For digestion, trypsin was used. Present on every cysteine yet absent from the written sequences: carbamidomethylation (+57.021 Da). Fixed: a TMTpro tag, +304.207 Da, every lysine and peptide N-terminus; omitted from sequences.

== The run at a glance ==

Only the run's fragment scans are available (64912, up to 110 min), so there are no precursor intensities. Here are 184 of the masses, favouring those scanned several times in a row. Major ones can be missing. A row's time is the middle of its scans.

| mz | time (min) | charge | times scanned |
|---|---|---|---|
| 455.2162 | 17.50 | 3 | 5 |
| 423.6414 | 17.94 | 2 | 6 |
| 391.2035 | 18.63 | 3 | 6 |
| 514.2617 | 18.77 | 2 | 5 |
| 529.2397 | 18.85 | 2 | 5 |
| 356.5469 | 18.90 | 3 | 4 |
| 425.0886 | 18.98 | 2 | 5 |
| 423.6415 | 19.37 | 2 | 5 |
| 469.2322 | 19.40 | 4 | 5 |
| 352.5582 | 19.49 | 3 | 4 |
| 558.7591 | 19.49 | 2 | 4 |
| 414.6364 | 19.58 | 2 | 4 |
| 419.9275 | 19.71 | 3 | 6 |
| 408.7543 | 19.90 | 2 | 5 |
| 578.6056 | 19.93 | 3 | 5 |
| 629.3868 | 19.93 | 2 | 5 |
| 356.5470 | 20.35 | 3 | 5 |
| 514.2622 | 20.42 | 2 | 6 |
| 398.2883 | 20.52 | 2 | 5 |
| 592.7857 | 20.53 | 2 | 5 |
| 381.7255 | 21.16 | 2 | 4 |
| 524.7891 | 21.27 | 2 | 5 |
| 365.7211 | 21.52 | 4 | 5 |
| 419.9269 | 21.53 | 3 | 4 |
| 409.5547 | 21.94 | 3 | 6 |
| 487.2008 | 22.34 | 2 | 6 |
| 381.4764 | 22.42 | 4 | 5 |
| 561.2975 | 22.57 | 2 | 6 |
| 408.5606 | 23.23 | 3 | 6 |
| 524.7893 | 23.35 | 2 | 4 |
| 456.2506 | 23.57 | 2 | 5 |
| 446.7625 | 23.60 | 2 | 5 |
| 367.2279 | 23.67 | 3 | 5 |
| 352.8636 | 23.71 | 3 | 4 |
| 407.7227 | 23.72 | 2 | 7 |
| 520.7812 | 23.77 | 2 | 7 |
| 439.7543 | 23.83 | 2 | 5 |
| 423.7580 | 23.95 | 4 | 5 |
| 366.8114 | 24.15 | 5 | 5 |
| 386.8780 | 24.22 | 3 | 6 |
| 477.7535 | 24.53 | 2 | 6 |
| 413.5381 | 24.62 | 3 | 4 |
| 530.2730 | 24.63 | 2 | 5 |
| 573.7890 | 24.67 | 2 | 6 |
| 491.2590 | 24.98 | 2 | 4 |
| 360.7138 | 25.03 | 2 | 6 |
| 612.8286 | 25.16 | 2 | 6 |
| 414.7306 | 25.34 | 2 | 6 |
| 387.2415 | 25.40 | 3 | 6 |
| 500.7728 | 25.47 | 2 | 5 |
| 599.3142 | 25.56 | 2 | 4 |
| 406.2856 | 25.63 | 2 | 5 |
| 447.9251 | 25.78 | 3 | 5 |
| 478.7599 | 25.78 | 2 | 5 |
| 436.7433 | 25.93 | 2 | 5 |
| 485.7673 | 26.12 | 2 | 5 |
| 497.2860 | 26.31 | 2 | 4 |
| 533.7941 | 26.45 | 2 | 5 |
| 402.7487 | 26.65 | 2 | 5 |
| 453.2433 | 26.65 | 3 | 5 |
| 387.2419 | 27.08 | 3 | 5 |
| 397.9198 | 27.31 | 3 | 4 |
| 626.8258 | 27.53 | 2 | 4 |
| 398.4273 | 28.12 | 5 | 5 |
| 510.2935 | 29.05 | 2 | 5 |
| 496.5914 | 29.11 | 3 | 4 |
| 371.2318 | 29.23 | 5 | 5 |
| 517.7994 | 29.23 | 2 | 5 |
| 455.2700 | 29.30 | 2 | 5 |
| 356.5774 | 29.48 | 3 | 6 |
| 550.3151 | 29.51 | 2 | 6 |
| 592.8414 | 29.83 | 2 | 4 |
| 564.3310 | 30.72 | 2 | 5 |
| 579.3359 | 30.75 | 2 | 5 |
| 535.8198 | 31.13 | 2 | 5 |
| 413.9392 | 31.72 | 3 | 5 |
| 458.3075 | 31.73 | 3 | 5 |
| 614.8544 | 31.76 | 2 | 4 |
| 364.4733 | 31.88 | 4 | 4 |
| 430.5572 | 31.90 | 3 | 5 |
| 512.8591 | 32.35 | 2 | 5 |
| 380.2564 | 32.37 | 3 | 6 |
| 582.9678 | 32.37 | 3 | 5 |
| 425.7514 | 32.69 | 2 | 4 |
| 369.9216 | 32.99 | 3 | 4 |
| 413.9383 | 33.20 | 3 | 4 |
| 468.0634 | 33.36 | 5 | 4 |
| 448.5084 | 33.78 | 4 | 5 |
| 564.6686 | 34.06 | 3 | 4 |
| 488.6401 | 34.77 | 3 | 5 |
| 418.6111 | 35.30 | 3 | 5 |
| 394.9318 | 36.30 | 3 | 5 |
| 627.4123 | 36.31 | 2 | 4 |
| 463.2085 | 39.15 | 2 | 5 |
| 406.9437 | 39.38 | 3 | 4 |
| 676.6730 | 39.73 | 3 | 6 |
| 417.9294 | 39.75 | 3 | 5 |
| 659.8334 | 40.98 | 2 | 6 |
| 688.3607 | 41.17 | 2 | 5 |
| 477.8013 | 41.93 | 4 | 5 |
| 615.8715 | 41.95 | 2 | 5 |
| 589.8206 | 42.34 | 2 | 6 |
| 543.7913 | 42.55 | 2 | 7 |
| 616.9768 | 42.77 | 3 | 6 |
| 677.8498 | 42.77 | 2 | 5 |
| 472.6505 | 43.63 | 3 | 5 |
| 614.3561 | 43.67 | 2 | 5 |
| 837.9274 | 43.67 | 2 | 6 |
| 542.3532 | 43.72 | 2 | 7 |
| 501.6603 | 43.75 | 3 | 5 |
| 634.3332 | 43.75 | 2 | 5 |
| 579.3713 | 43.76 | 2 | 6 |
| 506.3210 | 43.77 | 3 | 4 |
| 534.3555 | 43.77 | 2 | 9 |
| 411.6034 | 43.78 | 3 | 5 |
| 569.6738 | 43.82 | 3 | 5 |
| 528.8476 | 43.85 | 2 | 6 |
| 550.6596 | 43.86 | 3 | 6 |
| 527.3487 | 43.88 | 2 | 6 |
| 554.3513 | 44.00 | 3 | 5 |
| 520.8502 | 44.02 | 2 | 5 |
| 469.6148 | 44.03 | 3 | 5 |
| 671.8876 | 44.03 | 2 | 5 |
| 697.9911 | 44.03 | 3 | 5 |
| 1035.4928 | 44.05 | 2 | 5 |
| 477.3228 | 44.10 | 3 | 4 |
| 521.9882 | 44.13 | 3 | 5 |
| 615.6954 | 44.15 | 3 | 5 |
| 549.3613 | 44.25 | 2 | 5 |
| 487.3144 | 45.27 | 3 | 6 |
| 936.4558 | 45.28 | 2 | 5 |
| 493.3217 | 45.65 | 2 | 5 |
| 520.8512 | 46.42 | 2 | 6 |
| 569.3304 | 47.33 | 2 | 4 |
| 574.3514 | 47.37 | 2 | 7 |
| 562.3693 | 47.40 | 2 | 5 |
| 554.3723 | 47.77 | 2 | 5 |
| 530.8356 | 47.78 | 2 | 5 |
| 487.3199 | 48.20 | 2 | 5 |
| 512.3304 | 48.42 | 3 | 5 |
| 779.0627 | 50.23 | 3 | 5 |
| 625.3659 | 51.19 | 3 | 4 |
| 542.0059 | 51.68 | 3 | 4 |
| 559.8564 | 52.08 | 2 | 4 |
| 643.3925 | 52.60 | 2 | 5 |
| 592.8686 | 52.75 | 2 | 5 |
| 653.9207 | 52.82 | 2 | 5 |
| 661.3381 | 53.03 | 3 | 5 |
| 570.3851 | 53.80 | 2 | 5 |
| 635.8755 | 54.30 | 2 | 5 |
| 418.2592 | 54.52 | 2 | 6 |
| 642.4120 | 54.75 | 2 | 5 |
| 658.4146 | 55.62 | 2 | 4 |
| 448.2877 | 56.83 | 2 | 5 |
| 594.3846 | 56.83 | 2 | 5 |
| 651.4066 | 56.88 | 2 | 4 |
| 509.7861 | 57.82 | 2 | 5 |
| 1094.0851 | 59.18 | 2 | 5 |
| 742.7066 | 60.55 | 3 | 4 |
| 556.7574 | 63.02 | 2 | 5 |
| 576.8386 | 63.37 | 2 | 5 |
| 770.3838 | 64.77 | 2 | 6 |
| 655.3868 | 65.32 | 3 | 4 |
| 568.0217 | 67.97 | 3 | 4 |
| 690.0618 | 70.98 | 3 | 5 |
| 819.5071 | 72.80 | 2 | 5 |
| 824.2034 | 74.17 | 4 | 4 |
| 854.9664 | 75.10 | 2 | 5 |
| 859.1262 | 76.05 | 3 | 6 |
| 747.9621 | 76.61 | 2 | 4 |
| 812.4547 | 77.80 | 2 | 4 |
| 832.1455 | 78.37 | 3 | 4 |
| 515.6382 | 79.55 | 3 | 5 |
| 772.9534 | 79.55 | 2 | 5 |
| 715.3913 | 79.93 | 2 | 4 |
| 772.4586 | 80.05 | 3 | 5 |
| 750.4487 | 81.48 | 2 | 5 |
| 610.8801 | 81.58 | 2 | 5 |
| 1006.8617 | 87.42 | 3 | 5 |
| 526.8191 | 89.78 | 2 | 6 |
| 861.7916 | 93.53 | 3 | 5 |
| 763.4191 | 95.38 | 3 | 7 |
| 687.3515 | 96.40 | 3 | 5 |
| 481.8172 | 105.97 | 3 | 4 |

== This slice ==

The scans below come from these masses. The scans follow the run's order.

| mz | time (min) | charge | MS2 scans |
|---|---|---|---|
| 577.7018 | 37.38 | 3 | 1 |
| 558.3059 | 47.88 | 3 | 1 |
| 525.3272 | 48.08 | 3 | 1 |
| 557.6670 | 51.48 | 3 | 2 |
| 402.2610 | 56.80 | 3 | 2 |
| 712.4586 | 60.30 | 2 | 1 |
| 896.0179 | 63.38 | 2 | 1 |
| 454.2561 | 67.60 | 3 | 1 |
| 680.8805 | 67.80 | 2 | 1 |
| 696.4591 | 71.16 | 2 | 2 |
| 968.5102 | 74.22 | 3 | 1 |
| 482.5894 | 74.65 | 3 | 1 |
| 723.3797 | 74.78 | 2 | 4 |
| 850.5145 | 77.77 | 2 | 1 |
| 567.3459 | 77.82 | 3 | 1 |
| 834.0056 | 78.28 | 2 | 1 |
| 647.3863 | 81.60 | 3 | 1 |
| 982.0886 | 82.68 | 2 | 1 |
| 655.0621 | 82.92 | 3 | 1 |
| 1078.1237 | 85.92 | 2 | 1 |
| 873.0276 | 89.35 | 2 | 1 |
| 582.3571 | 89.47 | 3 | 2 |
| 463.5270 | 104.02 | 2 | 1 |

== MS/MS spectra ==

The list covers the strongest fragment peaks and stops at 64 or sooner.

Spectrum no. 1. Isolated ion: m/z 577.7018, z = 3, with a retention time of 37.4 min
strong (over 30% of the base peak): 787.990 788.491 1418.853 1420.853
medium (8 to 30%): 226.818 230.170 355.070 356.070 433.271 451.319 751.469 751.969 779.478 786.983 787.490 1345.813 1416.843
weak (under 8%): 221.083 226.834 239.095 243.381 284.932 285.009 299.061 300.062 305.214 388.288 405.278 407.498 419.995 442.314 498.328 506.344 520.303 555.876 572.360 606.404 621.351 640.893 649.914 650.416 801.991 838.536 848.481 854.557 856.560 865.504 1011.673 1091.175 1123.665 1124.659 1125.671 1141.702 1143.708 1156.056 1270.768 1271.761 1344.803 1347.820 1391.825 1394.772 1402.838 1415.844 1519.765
First choice: QSTVQKK (90%)
Matched peaks:
451.319	y1
433.271	b1
305.214	tag ion
650.416	y6(2+) iso1
621.351	b3
640.893	b6(2+)
649.914	y6(2+)
506.344	y3(2+)
1011.673	y3
848.481	b5
520.303	b2
555.876	y4(2+)
405.278	a1
442.314	y2(2+)
606.404	y5(2+)

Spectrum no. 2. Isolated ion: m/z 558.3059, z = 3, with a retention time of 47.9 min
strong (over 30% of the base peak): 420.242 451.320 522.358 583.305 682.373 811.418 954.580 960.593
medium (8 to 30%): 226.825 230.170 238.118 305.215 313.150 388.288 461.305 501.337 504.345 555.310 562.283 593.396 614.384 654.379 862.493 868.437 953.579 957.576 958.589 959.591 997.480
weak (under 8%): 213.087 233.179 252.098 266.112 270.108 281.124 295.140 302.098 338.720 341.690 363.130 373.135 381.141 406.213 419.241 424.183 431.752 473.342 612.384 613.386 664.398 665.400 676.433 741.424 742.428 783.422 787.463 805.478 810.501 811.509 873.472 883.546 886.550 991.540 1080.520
First choice: DYVEGET[Dehydrated]AAK (90%)
Matched peaks:
583.305	b2
682.373	b3
522.358	y2
451.320	y1
420.242	b1
811.418	b4
305.215	tag ion
868.437	b5
654.379	a3
555.310	a2
862.493	y6
997.480	b6
593.396	y3
504.345	y2-H2O
991.540	y7
783.422	a4
270.108	GET[Dehydrated] internal
805.478	y5
676.433	y4
213.087	ET[Dehydrated] internal
252.098	GET[Dehydrated]-H2O internal
431.752	y6(2+)
338.720	y4(2+)
787.463	y5-H2O
1080.520	b7

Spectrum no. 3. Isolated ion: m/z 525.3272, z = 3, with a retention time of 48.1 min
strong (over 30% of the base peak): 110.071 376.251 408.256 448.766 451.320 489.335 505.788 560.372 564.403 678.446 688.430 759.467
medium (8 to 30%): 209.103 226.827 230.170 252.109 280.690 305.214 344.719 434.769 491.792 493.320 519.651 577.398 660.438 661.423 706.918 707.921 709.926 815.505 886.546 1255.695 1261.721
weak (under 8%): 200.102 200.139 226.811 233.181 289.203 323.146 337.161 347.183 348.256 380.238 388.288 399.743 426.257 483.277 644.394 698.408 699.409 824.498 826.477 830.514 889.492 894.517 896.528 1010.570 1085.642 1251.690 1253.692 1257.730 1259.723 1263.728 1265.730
First choice: ALAQAHNLK (99%)
Matched peaks:
688.430	b4
759.467	b5
678.446	y3
110.071	Imm-H
451.320	y1
560.372	b3
489.335	b2
564.403	y2
505.788	b7(2+)
408.256	y4(2+)
448.766	b6(2+)
376.251	b1
815.505	y4
305.214	tag ion
661.423	y3-NH3
660.438	y3-H2O
519.651	p-NH3(3+)
886.546	y5
252.109	HN internal
209.103	AH internal
399.743	y4-NH3(2+)
323.146	AHN internal
1010.570	b7
1085.642	y7
896.528	b6
337.161	QAH internal
200.102	AQ internal
348.256	a1

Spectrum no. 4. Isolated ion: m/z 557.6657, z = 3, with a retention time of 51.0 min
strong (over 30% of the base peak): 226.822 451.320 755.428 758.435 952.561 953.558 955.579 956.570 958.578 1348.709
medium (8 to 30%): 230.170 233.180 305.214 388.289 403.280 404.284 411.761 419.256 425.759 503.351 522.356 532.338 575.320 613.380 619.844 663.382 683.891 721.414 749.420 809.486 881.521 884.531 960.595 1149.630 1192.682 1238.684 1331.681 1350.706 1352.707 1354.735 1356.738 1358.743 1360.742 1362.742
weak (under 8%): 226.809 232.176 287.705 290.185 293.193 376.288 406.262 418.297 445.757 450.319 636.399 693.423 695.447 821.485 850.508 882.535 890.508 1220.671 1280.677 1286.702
First choice: IRFEGAGNAK (70%) / LRFEGAGNAK (20%)
I/L variants: identical fragment masses.
Matched peaks for the first candidate:
451.320	y1
305.214	tag ion
1192.682	a9
575.320	b8(2+)
425.759	b4(2+)
522.356	y2
1149.630	b8
445.757	b5-NH3(2+)
693.423	y4
636.399	y3
890.508	b5-NH3
418.297	b1
850.508	b4
1220.671	b9
821.485	y6
287.705	b2(2+)

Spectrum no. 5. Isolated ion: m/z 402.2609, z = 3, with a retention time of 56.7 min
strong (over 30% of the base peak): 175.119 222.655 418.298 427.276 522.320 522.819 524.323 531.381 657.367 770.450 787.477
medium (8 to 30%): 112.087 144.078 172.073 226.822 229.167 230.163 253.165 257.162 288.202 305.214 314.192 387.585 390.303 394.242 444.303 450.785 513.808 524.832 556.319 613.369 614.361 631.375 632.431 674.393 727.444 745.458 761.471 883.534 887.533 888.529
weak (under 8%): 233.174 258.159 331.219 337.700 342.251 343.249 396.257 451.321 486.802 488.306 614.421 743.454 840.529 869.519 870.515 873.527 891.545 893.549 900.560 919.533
First choice: LLTEIRR (99%)
Matched peaks:
418.298	b1
175.119	y1
222.655	y3(2+)
770.450	y6-NH3
657.367	y5-NH3
531.381	b2
787.477	y6
427.276	y3-NH3
556.319	y4-NH3
674.393	y5
305.214	tag ion
390.303	a1
394.242	y6(2+)
444.303	y3
761.471	b4
112.087	Imm-R-NH3
314.192	y2-NH3
632.431	b3
743.454	b4-H2O
396.257	p-H2O(3+)
337.700	y5(2+)
614.421	b3-H2O
331.219	y2

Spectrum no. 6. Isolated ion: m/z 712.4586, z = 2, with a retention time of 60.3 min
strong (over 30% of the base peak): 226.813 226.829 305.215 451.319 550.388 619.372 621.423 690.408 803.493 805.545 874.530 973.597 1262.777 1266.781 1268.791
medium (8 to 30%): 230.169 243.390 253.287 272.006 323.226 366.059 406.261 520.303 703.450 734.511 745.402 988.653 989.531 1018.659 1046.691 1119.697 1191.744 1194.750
First choice: TGGVALAVK (99%)
Matched peaks:
451.319	y1
874.530	b7
621.423	y3
973.597	b8
690.408	b5
619.372	b4
803.493	b6
550.388	y2
805.545	y5
305.215	tag ion
520.303	b3
1018.659	y8
734.511	y4
406.261	b1
703.450	p-H2O(2+)

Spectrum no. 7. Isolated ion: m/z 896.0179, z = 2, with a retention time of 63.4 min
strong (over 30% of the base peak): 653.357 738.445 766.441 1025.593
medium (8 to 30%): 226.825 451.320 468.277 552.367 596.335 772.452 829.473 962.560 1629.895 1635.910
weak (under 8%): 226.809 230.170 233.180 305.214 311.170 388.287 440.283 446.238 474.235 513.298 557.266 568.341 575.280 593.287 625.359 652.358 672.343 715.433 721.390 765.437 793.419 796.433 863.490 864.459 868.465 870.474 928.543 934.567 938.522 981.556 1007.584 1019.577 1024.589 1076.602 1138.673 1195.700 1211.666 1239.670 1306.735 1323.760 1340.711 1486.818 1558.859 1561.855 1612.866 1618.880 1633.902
First choice: YQGIPVGGYTK (99%)
Matched peaks:
1025.593	y7
766.441	b4
653.357	b3
738.445	a4
829.473	y5
468.277	b1
451.320	y1
596.335	b2
552.367	y2
962.560	b6
772.452	y4
305.214	tag ion
440.283	a1
1195.700	y9
715.433	y3
1007.584	y7-H2O
928.543	y6
1323.760	y10
568.341	a2
1138.673	y8
1306.735	y10-NH3
1340.711	b10
1076.602	b8
1239.670	b9
934.567	a6
863.490	b5
1019.577	b7
513.298	y7(2+)
625.359	a3
474.235	PVGGY internal
311.170	PVGG internal
1211.666	a9
575.280	PVGGYT internal

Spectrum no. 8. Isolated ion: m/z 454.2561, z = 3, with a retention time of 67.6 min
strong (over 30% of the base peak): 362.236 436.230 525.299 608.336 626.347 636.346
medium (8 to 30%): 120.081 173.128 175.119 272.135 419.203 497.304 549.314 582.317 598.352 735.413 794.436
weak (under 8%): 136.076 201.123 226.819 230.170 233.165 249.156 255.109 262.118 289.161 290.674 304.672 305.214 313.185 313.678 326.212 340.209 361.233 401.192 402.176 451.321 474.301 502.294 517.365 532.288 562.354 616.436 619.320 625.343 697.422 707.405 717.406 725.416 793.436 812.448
First choice: GYTVSIFNR (99%)
Matched peaks:
636.346	y5
626.347	b3
436.230	y3
525.299	b2
608.336	b3-H2O
362.236	b1
549.314	y4
173.128	TV-CO internal
497.304	a2
598.352	a3
735.413	y6
175.119	y1
419.203	y3-NH3
272.135	y2-NH3
794.436	b5-H2O
120.081	Imm-F
725.416	b4
289.161	y2
136.076	Imm-Y
201.123	TV internal
619.320	y5-NH3
262.118	FN internal
812.448	b5
697.422	a4
305.214	tag ion
707.405	b4-H2O
532.288	y4-NH3
717.406	y6-H2O

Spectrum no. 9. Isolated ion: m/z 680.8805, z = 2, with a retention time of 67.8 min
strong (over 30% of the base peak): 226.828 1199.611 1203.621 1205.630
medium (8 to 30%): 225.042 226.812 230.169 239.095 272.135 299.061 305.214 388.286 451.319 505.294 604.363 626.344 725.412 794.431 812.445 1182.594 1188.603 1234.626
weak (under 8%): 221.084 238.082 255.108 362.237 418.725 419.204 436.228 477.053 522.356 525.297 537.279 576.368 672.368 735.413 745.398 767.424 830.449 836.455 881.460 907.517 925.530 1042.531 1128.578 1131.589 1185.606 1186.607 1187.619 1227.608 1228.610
The same neutral mass as scan 8, at another charge and at about the same time. Recurring here: that scan's b1, b2, b3, b4, b5, y3 and y6.
First choice: GYTVSIFNR (99%)
Matched peaks:
812.445	b5
305.214	tag ion
626.344	b3
794.431	b5-H2O
272.135	y2-NH3
725.412	b4
907.517	b6-H2O
925.530	b6
419.204	y3-NH3
735.413	y6
672.368	p-NH3(2+)
362.237	b1
525.297	b2
436.228	y3
836.455	y7

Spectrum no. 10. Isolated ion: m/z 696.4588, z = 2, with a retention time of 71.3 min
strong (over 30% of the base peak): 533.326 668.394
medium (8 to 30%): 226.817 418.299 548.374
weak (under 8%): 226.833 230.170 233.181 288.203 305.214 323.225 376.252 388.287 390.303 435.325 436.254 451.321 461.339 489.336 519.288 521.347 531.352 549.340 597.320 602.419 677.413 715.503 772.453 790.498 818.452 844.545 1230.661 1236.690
First choice: ALILEPK (99%)
Matched peaks:
548.374	y2
305.214	tag ion
451.321	y1
844.545	b5
602.419	b3
489.336	b2
376.252	b1
461.339	a2
715.503	b4
677.413	y3
790.498	y4

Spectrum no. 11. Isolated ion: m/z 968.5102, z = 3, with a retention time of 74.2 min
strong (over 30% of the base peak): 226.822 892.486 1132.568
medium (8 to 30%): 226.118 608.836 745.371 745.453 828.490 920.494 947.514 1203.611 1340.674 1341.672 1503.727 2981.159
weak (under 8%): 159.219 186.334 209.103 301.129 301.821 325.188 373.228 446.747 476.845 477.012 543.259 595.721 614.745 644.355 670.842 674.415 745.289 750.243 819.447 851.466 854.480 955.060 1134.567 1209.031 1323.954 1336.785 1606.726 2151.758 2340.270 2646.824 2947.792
First choice: QAGIAM[Oxidation]PQVAIYHAPDINAFATGAR (90%)
Matched peaks:
1132.568	y11
892.486	b6
1203.611	y12
745.453	b5
1341.672	y13 iso1
1340.674	y13
920.494	y9
828.490	b6-CH4SO
1503.727	y14
325.188	PQV internal
674.415	b4
1336.785	b11-CH4SO
670.842	y13(2+)

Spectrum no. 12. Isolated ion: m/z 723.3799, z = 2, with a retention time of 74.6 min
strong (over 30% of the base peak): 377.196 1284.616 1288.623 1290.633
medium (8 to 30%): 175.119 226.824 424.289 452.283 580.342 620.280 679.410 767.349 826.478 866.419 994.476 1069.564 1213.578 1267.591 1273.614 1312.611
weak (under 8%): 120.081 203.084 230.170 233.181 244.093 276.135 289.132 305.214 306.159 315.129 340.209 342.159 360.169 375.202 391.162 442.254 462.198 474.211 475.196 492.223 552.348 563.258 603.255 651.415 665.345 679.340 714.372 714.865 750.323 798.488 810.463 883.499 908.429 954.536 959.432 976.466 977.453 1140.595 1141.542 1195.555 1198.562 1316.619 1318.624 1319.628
First choice: FQVFGADAMR (99%)
Matched peaks:
377.196	y3
580.342	b2
679.410	b3
175.119	y1
452.283	b1
1069.564	b7
994.476	y9
767.349	y7
866.419	y8
620.280	y6
826.478	b4
424.289	a1
651.415	a3
289.132	y2-NH3
883.499	b5
1140.595	b8
305.214	tag ion
475.196	y4-NH3
391.162	FGAD internal
360.169	y3-NH3
120.081	Imm-F
306.159	y2
714.372	p-H2O(2+)
977.453	y9-NH3
492.223	y4
750.323	y7-NH3
954.536	b6
552.348	a2
714.865	p-NH3(2+)
603.255	y6-NH3
244.093	GAD internal
315.129	GADA internal
798.488	a4
276.135	FGA internal
976.466	y9-H2O
203.084	AM internal
563.258	y5
474.211	y4-H2O
375.202	QVF internal

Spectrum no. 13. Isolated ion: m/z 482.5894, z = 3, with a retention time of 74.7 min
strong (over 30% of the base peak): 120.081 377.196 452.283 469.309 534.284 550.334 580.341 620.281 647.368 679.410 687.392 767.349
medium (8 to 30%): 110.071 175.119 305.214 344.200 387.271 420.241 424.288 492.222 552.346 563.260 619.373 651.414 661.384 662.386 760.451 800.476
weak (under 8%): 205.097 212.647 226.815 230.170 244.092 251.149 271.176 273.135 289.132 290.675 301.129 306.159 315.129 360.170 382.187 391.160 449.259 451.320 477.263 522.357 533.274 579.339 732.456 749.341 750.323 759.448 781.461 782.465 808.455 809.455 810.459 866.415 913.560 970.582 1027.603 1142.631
Same neutral mass as scan 12, at another charge and at about the same time. The peaks in common include that scan's y1, y2, y3, y4, y5, y6, y7 and y8.
First choice: FQVFGADAMR (99%)
Matched peaks:
580.341	b2
620.281	y6
120.081	Imm-F
452.283	b1
767.349	y7
377.196	y3
679.410	b3
175.119	y1
492.222	y4
662.386	b3-NH3
651.414	a3
563.260	y5
552.346	a2
305.214	tag ion
424.288	a1
289.132	y2-NH3
866.415	y8
205.097	FG internal
315.129	GADA internal
244.092	GAD internal
809.455	b4-NH3
391.160	FGAD internal
360.170	y3-NH3
306.159	y2
750.323	y7-NH3
749.341	y7-H2O

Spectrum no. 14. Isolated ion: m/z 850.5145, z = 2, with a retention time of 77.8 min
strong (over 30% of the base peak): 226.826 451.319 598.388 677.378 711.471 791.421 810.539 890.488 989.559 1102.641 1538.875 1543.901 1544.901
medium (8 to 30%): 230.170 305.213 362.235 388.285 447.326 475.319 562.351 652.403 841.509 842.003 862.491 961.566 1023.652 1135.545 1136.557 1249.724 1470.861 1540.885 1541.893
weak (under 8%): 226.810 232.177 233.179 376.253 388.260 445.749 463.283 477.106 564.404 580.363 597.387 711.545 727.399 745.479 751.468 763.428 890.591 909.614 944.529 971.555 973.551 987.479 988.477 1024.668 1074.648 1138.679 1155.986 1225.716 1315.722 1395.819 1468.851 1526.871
First choice: GLSDNVVIFK (99%)
Matched peaks:
989.559	b7
890.488	b6
451.319	y1
711.471	y3
598.388	y2
1102.641	b8
791.421	b5
677.378	b4
810.539	y4
1023.652	y6
362.235	b1
475.319	b2
305.213	tag ion
862.491	a6
842.003	p-NH3(2+)
562.351	b3
841.509	p-H2O(2+)
961.566	a7
447.326	a2
909.614	y5
1225.716	y8
1074.648	a8
1138.679	y7
763.428	a5
971.555	b7-H2O

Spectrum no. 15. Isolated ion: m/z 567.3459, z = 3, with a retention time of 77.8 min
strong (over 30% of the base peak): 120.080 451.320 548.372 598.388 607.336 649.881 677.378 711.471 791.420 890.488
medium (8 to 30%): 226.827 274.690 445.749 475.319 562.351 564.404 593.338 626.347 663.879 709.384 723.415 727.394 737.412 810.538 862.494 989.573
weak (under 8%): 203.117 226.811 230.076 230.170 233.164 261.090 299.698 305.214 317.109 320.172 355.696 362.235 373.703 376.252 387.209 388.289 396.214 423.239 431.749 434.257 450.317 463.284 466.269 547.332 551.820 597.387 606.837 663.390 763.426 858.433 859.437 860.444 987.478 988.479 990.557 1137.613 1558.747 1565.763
Same neutral mass as scan 14, in a different charge state and at about the same time. Shared peaks include that scan's b3, b4, b5, b6, y1, y2, y3 and y4.
First choice: GLSDNVVIFK (99%)
Matched peaks:
791.420	b5
451.320	y1
598.388	y2
711.471	y3
677.378	b4
890.488	b6
120.080	Imm-F
475.319	b2
562.351	b3
862.494	a6
810.538	y4
763.426	a5
305.214	tag ion
362.235	b1
317.109	SDN internal
230.076	DN internal
299.698	y2(2+)

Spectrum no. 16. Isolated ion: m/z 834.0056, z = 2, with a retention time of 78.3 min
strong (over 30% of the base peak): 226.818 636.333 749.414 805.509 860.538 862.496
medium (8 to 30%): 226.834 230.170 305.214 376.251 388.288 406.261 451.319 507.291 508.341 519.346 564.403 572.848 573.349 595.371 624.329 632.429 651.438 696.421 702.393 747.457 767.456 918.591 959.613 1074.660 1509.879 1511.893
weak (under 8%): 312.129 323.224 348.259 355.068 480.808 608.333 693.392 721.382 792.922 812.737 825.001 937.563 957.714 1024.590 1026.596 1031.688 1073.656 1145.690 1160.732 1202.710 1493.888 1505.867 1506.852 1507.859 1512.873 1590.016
First choice: AMEILPGSLK (99%)
Matched peaks:
805.509	y5
862.496	b5
749.414	b4
636.333	b3
451.319	y1
376.251	b1
918.591	y6
305.214	tag ion
507.291	b2
651.438	y3
564.403	y2
608.333	a3
1031.688	y7
1160.732	y8
825.001	p-H2O(2+)
348.259	a1

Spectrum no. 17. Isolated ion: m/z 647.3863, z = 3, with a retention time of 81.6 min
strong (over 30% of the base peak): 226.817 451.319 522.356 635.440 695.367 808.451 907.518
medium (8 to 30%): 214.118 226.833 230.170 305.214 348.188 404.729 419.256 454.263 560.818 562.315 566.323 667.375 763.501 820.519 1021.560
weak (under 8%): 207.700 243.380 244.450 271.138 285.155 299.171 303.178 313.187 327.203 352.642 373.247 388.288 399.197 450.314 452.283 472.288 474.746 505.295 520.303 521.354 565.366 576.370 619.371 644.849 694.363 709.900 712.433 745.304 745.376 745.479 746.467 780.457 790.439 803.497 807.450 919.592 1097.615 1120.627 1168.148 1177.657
First choice: NFEIVNVGQLAK (99%)
Matched peaks:
695.367	b3
808.451	b4
522.356	y2
451.319	y1
907.518	b5
635.440	y3
820.519	y5
1021.560	b6
214.118	VN internal
566.323	b2
419.256	b1
763.501	y4
305.214	tag ion
667.375	a3
780.457	a4
285.155	VGQ internal
790.439	b4-H2O
1177.657	b8
1120.627	b7
327.203	IVN internal
746.467	y4-NH3
299.171	GQL internal
803.497	y5-NH3
919.592	y6
399.197	NVGQ internal
313.187	VNV internal
271.138	NVG internal

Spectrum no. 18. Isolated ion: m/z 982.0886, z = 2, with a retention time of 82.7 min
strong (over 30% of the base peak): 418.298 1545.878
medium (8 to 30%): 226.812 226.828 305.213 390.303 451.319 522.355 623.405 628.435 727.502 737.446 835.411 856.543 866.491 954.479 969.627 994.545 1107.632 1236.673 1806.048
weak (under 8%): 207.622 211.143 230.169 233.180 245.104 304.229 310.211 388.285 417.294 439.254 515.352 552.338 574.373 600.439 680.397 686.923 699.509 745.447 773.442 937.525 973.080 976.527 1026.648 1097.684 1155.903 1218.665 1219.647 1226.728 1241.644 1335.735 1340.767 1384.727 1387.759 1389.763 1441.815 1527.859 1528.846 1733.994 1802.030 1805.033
First choice: LPLVELGAENTAK (99%)
Matched peaks:
418.298	b1
1545.878	y12
390.303	a1
994.545	y7
451.319	y1
305.213	tag ion
628.435	b3
856.543	b5
1107.632	y8
727.502	b4
737.446	y4
623.405	y3
1236.673	y9
522.355	y2
866.491	y5
969.627	b6
1335.735	y10
937.525	y6
600.439	a3
773.442	y12(2+)
1097.684	b8
310.211	PLV internal
439.254	PLVE internal
211.143	PL internal
973.080	p-H2O(2+)
1026.648	b7
1528.846	y12-NH3
552.338	PLVEL internal
515.352	b2
1340.767	b10
1226.728	b9
1527.859	y12-H2O
1218.665	y9-H2O
976.527	y7-H2O
1219.647	y9-NH3
699.509	a4
1441.815	b11

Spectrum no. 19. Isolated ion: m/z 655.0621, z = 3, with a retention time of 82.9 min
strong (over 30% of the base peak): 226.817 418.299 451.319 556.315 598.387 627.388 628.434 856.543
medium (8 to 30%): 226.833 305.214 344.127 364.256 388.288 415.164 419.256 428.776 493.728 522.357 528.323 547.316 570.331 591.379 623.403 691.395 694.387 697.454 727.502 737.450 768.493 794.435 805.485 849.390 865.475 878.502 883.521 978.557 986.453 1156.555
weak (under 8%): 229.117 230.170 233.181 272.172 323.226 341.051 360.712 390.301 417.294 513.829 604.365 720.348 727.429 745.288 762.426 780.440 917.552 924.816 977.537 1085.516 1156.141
The same neutral mass as scan 18, in a different charge state and at about the same time. Recurring here: that scan's b1, b3, b4, b5, y1, y2, y3 and y4.
First choice: LPLVELGAENTAK (99%)
Matched peaks:
451.319	y1
418.299	b1
628.434	b3
856.543	b5
522.357	y2
727.502	b4
305.214	tag ion
623.403	y3
737.450	y4
360.712	y4-NH3(2+)
390.301	a1

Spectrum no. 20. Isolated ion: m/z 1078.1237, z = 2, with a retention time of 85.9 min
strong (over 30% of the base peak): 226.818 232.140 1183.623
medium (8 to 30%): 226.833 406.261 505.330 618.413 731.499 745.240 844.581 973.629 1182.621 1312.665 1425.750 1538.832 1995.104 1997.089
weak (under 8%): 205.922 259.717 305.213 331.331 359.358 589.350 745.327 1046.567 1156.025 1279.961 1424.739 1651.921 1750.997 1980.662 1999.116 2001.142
First choice: TVLILEPGALVNNVAN[Deamidated]GR (80%)
Matched peaks:
232.140	y2
618.413	b3
731.499	b4
406.261	b1
1182.621	y12
505.330	b2
973.629	b6
844.581	b5
1424.739	y14
305.213	tag ion

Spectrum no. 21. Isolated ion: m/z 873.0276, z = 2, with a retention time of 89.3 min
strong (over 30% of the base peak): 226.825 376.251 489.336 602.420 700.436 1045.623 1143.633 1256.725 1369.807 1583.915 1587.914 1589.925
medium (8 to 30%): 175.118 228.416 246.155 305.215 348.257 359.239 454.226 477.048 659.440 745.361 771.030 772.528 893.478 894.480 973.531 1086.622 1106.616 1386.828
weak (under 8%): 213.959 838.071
First choice: AILGLGTDIVEIAR (99%)
Matched peaks:
700.436	y6
376.251	b1
1256.725	y12
1143.633	y11
489.336	b2
1369.807	y13
1045.623	b8
602.420	b3
659.440	b4
973.531	y9
772.528	b5
359.239	y3
175.118	y1
348.257	a1
1386.828	b11
305.215	tag ion
1086.622	y10
246.155	y2

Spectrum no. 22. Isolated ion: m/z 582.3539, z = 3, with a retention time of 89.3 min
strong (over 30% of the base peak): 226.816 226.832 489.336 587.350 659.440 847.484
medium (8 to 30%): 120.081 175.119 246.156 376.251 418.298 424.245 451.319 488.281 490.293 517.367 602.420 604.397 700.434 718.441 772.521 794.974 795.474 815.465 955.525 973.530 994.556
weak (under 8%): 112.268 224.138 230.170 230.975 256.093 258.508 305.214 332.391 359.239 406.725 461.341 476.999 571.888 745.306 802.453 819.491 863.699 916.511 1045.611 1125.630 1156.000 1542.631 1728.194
The same neutral mass as scan 21, at another charge and at about the same time. Shared peaks include that scan's b4, b5, b8, y1, y2, y3, y6 and y9.
First choice: AILGLGTDIVEIAR (99%)
Matched peaks:
659.440	b4
489.336	b2
587.350	y5
700.434	y6
488.281	y4
376.251	b1
973.530	y9
602.420	b3
175.119	y1
815.465	y7
955.525	y9-H2O
772.521	b5
246.156	y2
359.239	y3
916.511	y8
305.214	tag ion
1125.630	y11-H2O
1045.611	b8
461.341	a2

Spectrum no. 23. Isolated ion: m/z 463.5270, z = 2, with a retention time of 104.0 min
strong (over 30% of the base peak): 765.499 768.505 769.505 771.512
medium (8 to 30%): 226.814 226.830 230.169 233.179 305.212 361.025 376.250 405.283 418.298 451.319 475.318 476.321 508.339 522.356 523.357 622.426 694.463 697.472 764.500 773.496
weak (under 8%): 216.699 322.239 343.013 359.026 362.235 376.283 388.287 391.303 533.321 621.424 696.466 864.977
First choice: unknown

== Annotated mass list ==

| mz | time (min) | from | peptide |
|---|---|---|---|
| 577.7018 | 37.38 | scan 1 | QSTVQKK |
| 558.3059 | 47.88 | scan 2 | DYVEGET[Dehydrated]AAK |
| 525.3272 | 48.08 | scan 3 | ALAQAHNLK |
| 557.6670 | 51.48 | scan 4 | IRFEGAGNAK (I or L uncertain) |
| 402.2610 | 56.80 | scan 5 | LLTEIRR |
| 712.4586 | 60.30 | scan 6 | TGGVALAVK |
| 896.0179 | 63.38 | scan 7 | YQGIPVGGYTK |
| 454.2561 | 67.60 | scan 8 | GYTVSIFNR |
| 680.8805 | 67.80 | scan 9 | GYTVSIFNR |
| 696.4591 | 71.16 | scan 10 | ALILEPK |
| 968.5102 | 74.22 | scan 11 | QAGIAM[Oxidation]PQVAIYHAPDINAFATGAR |
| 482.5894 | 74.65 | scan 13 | FQVFGADAMR |
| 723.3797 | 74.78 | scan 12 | FQVFGADAMR |
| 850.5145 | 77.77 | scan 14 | GLSDNVVIFK |
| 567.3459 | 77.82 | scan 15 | GLSDNVVIFK |
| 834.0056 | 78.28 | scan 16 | AMEILPGSLK |
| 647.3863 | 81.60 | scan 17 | NFEIVNVGQLAK |
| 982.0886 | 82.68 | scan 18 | LPLVELGAENTAK |
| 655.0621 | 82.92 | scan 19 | LPLVELGAENTAK |
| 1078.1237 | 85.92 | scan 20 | TVLILEPGALVNNVAN[Deamidated]GR (uncertain) |
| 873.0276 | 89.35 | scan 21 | AILGLGTDIVEIAR |
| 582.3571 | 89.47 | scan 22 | AILGLGTDIVEIAR |
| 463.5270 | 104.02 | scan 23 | no label |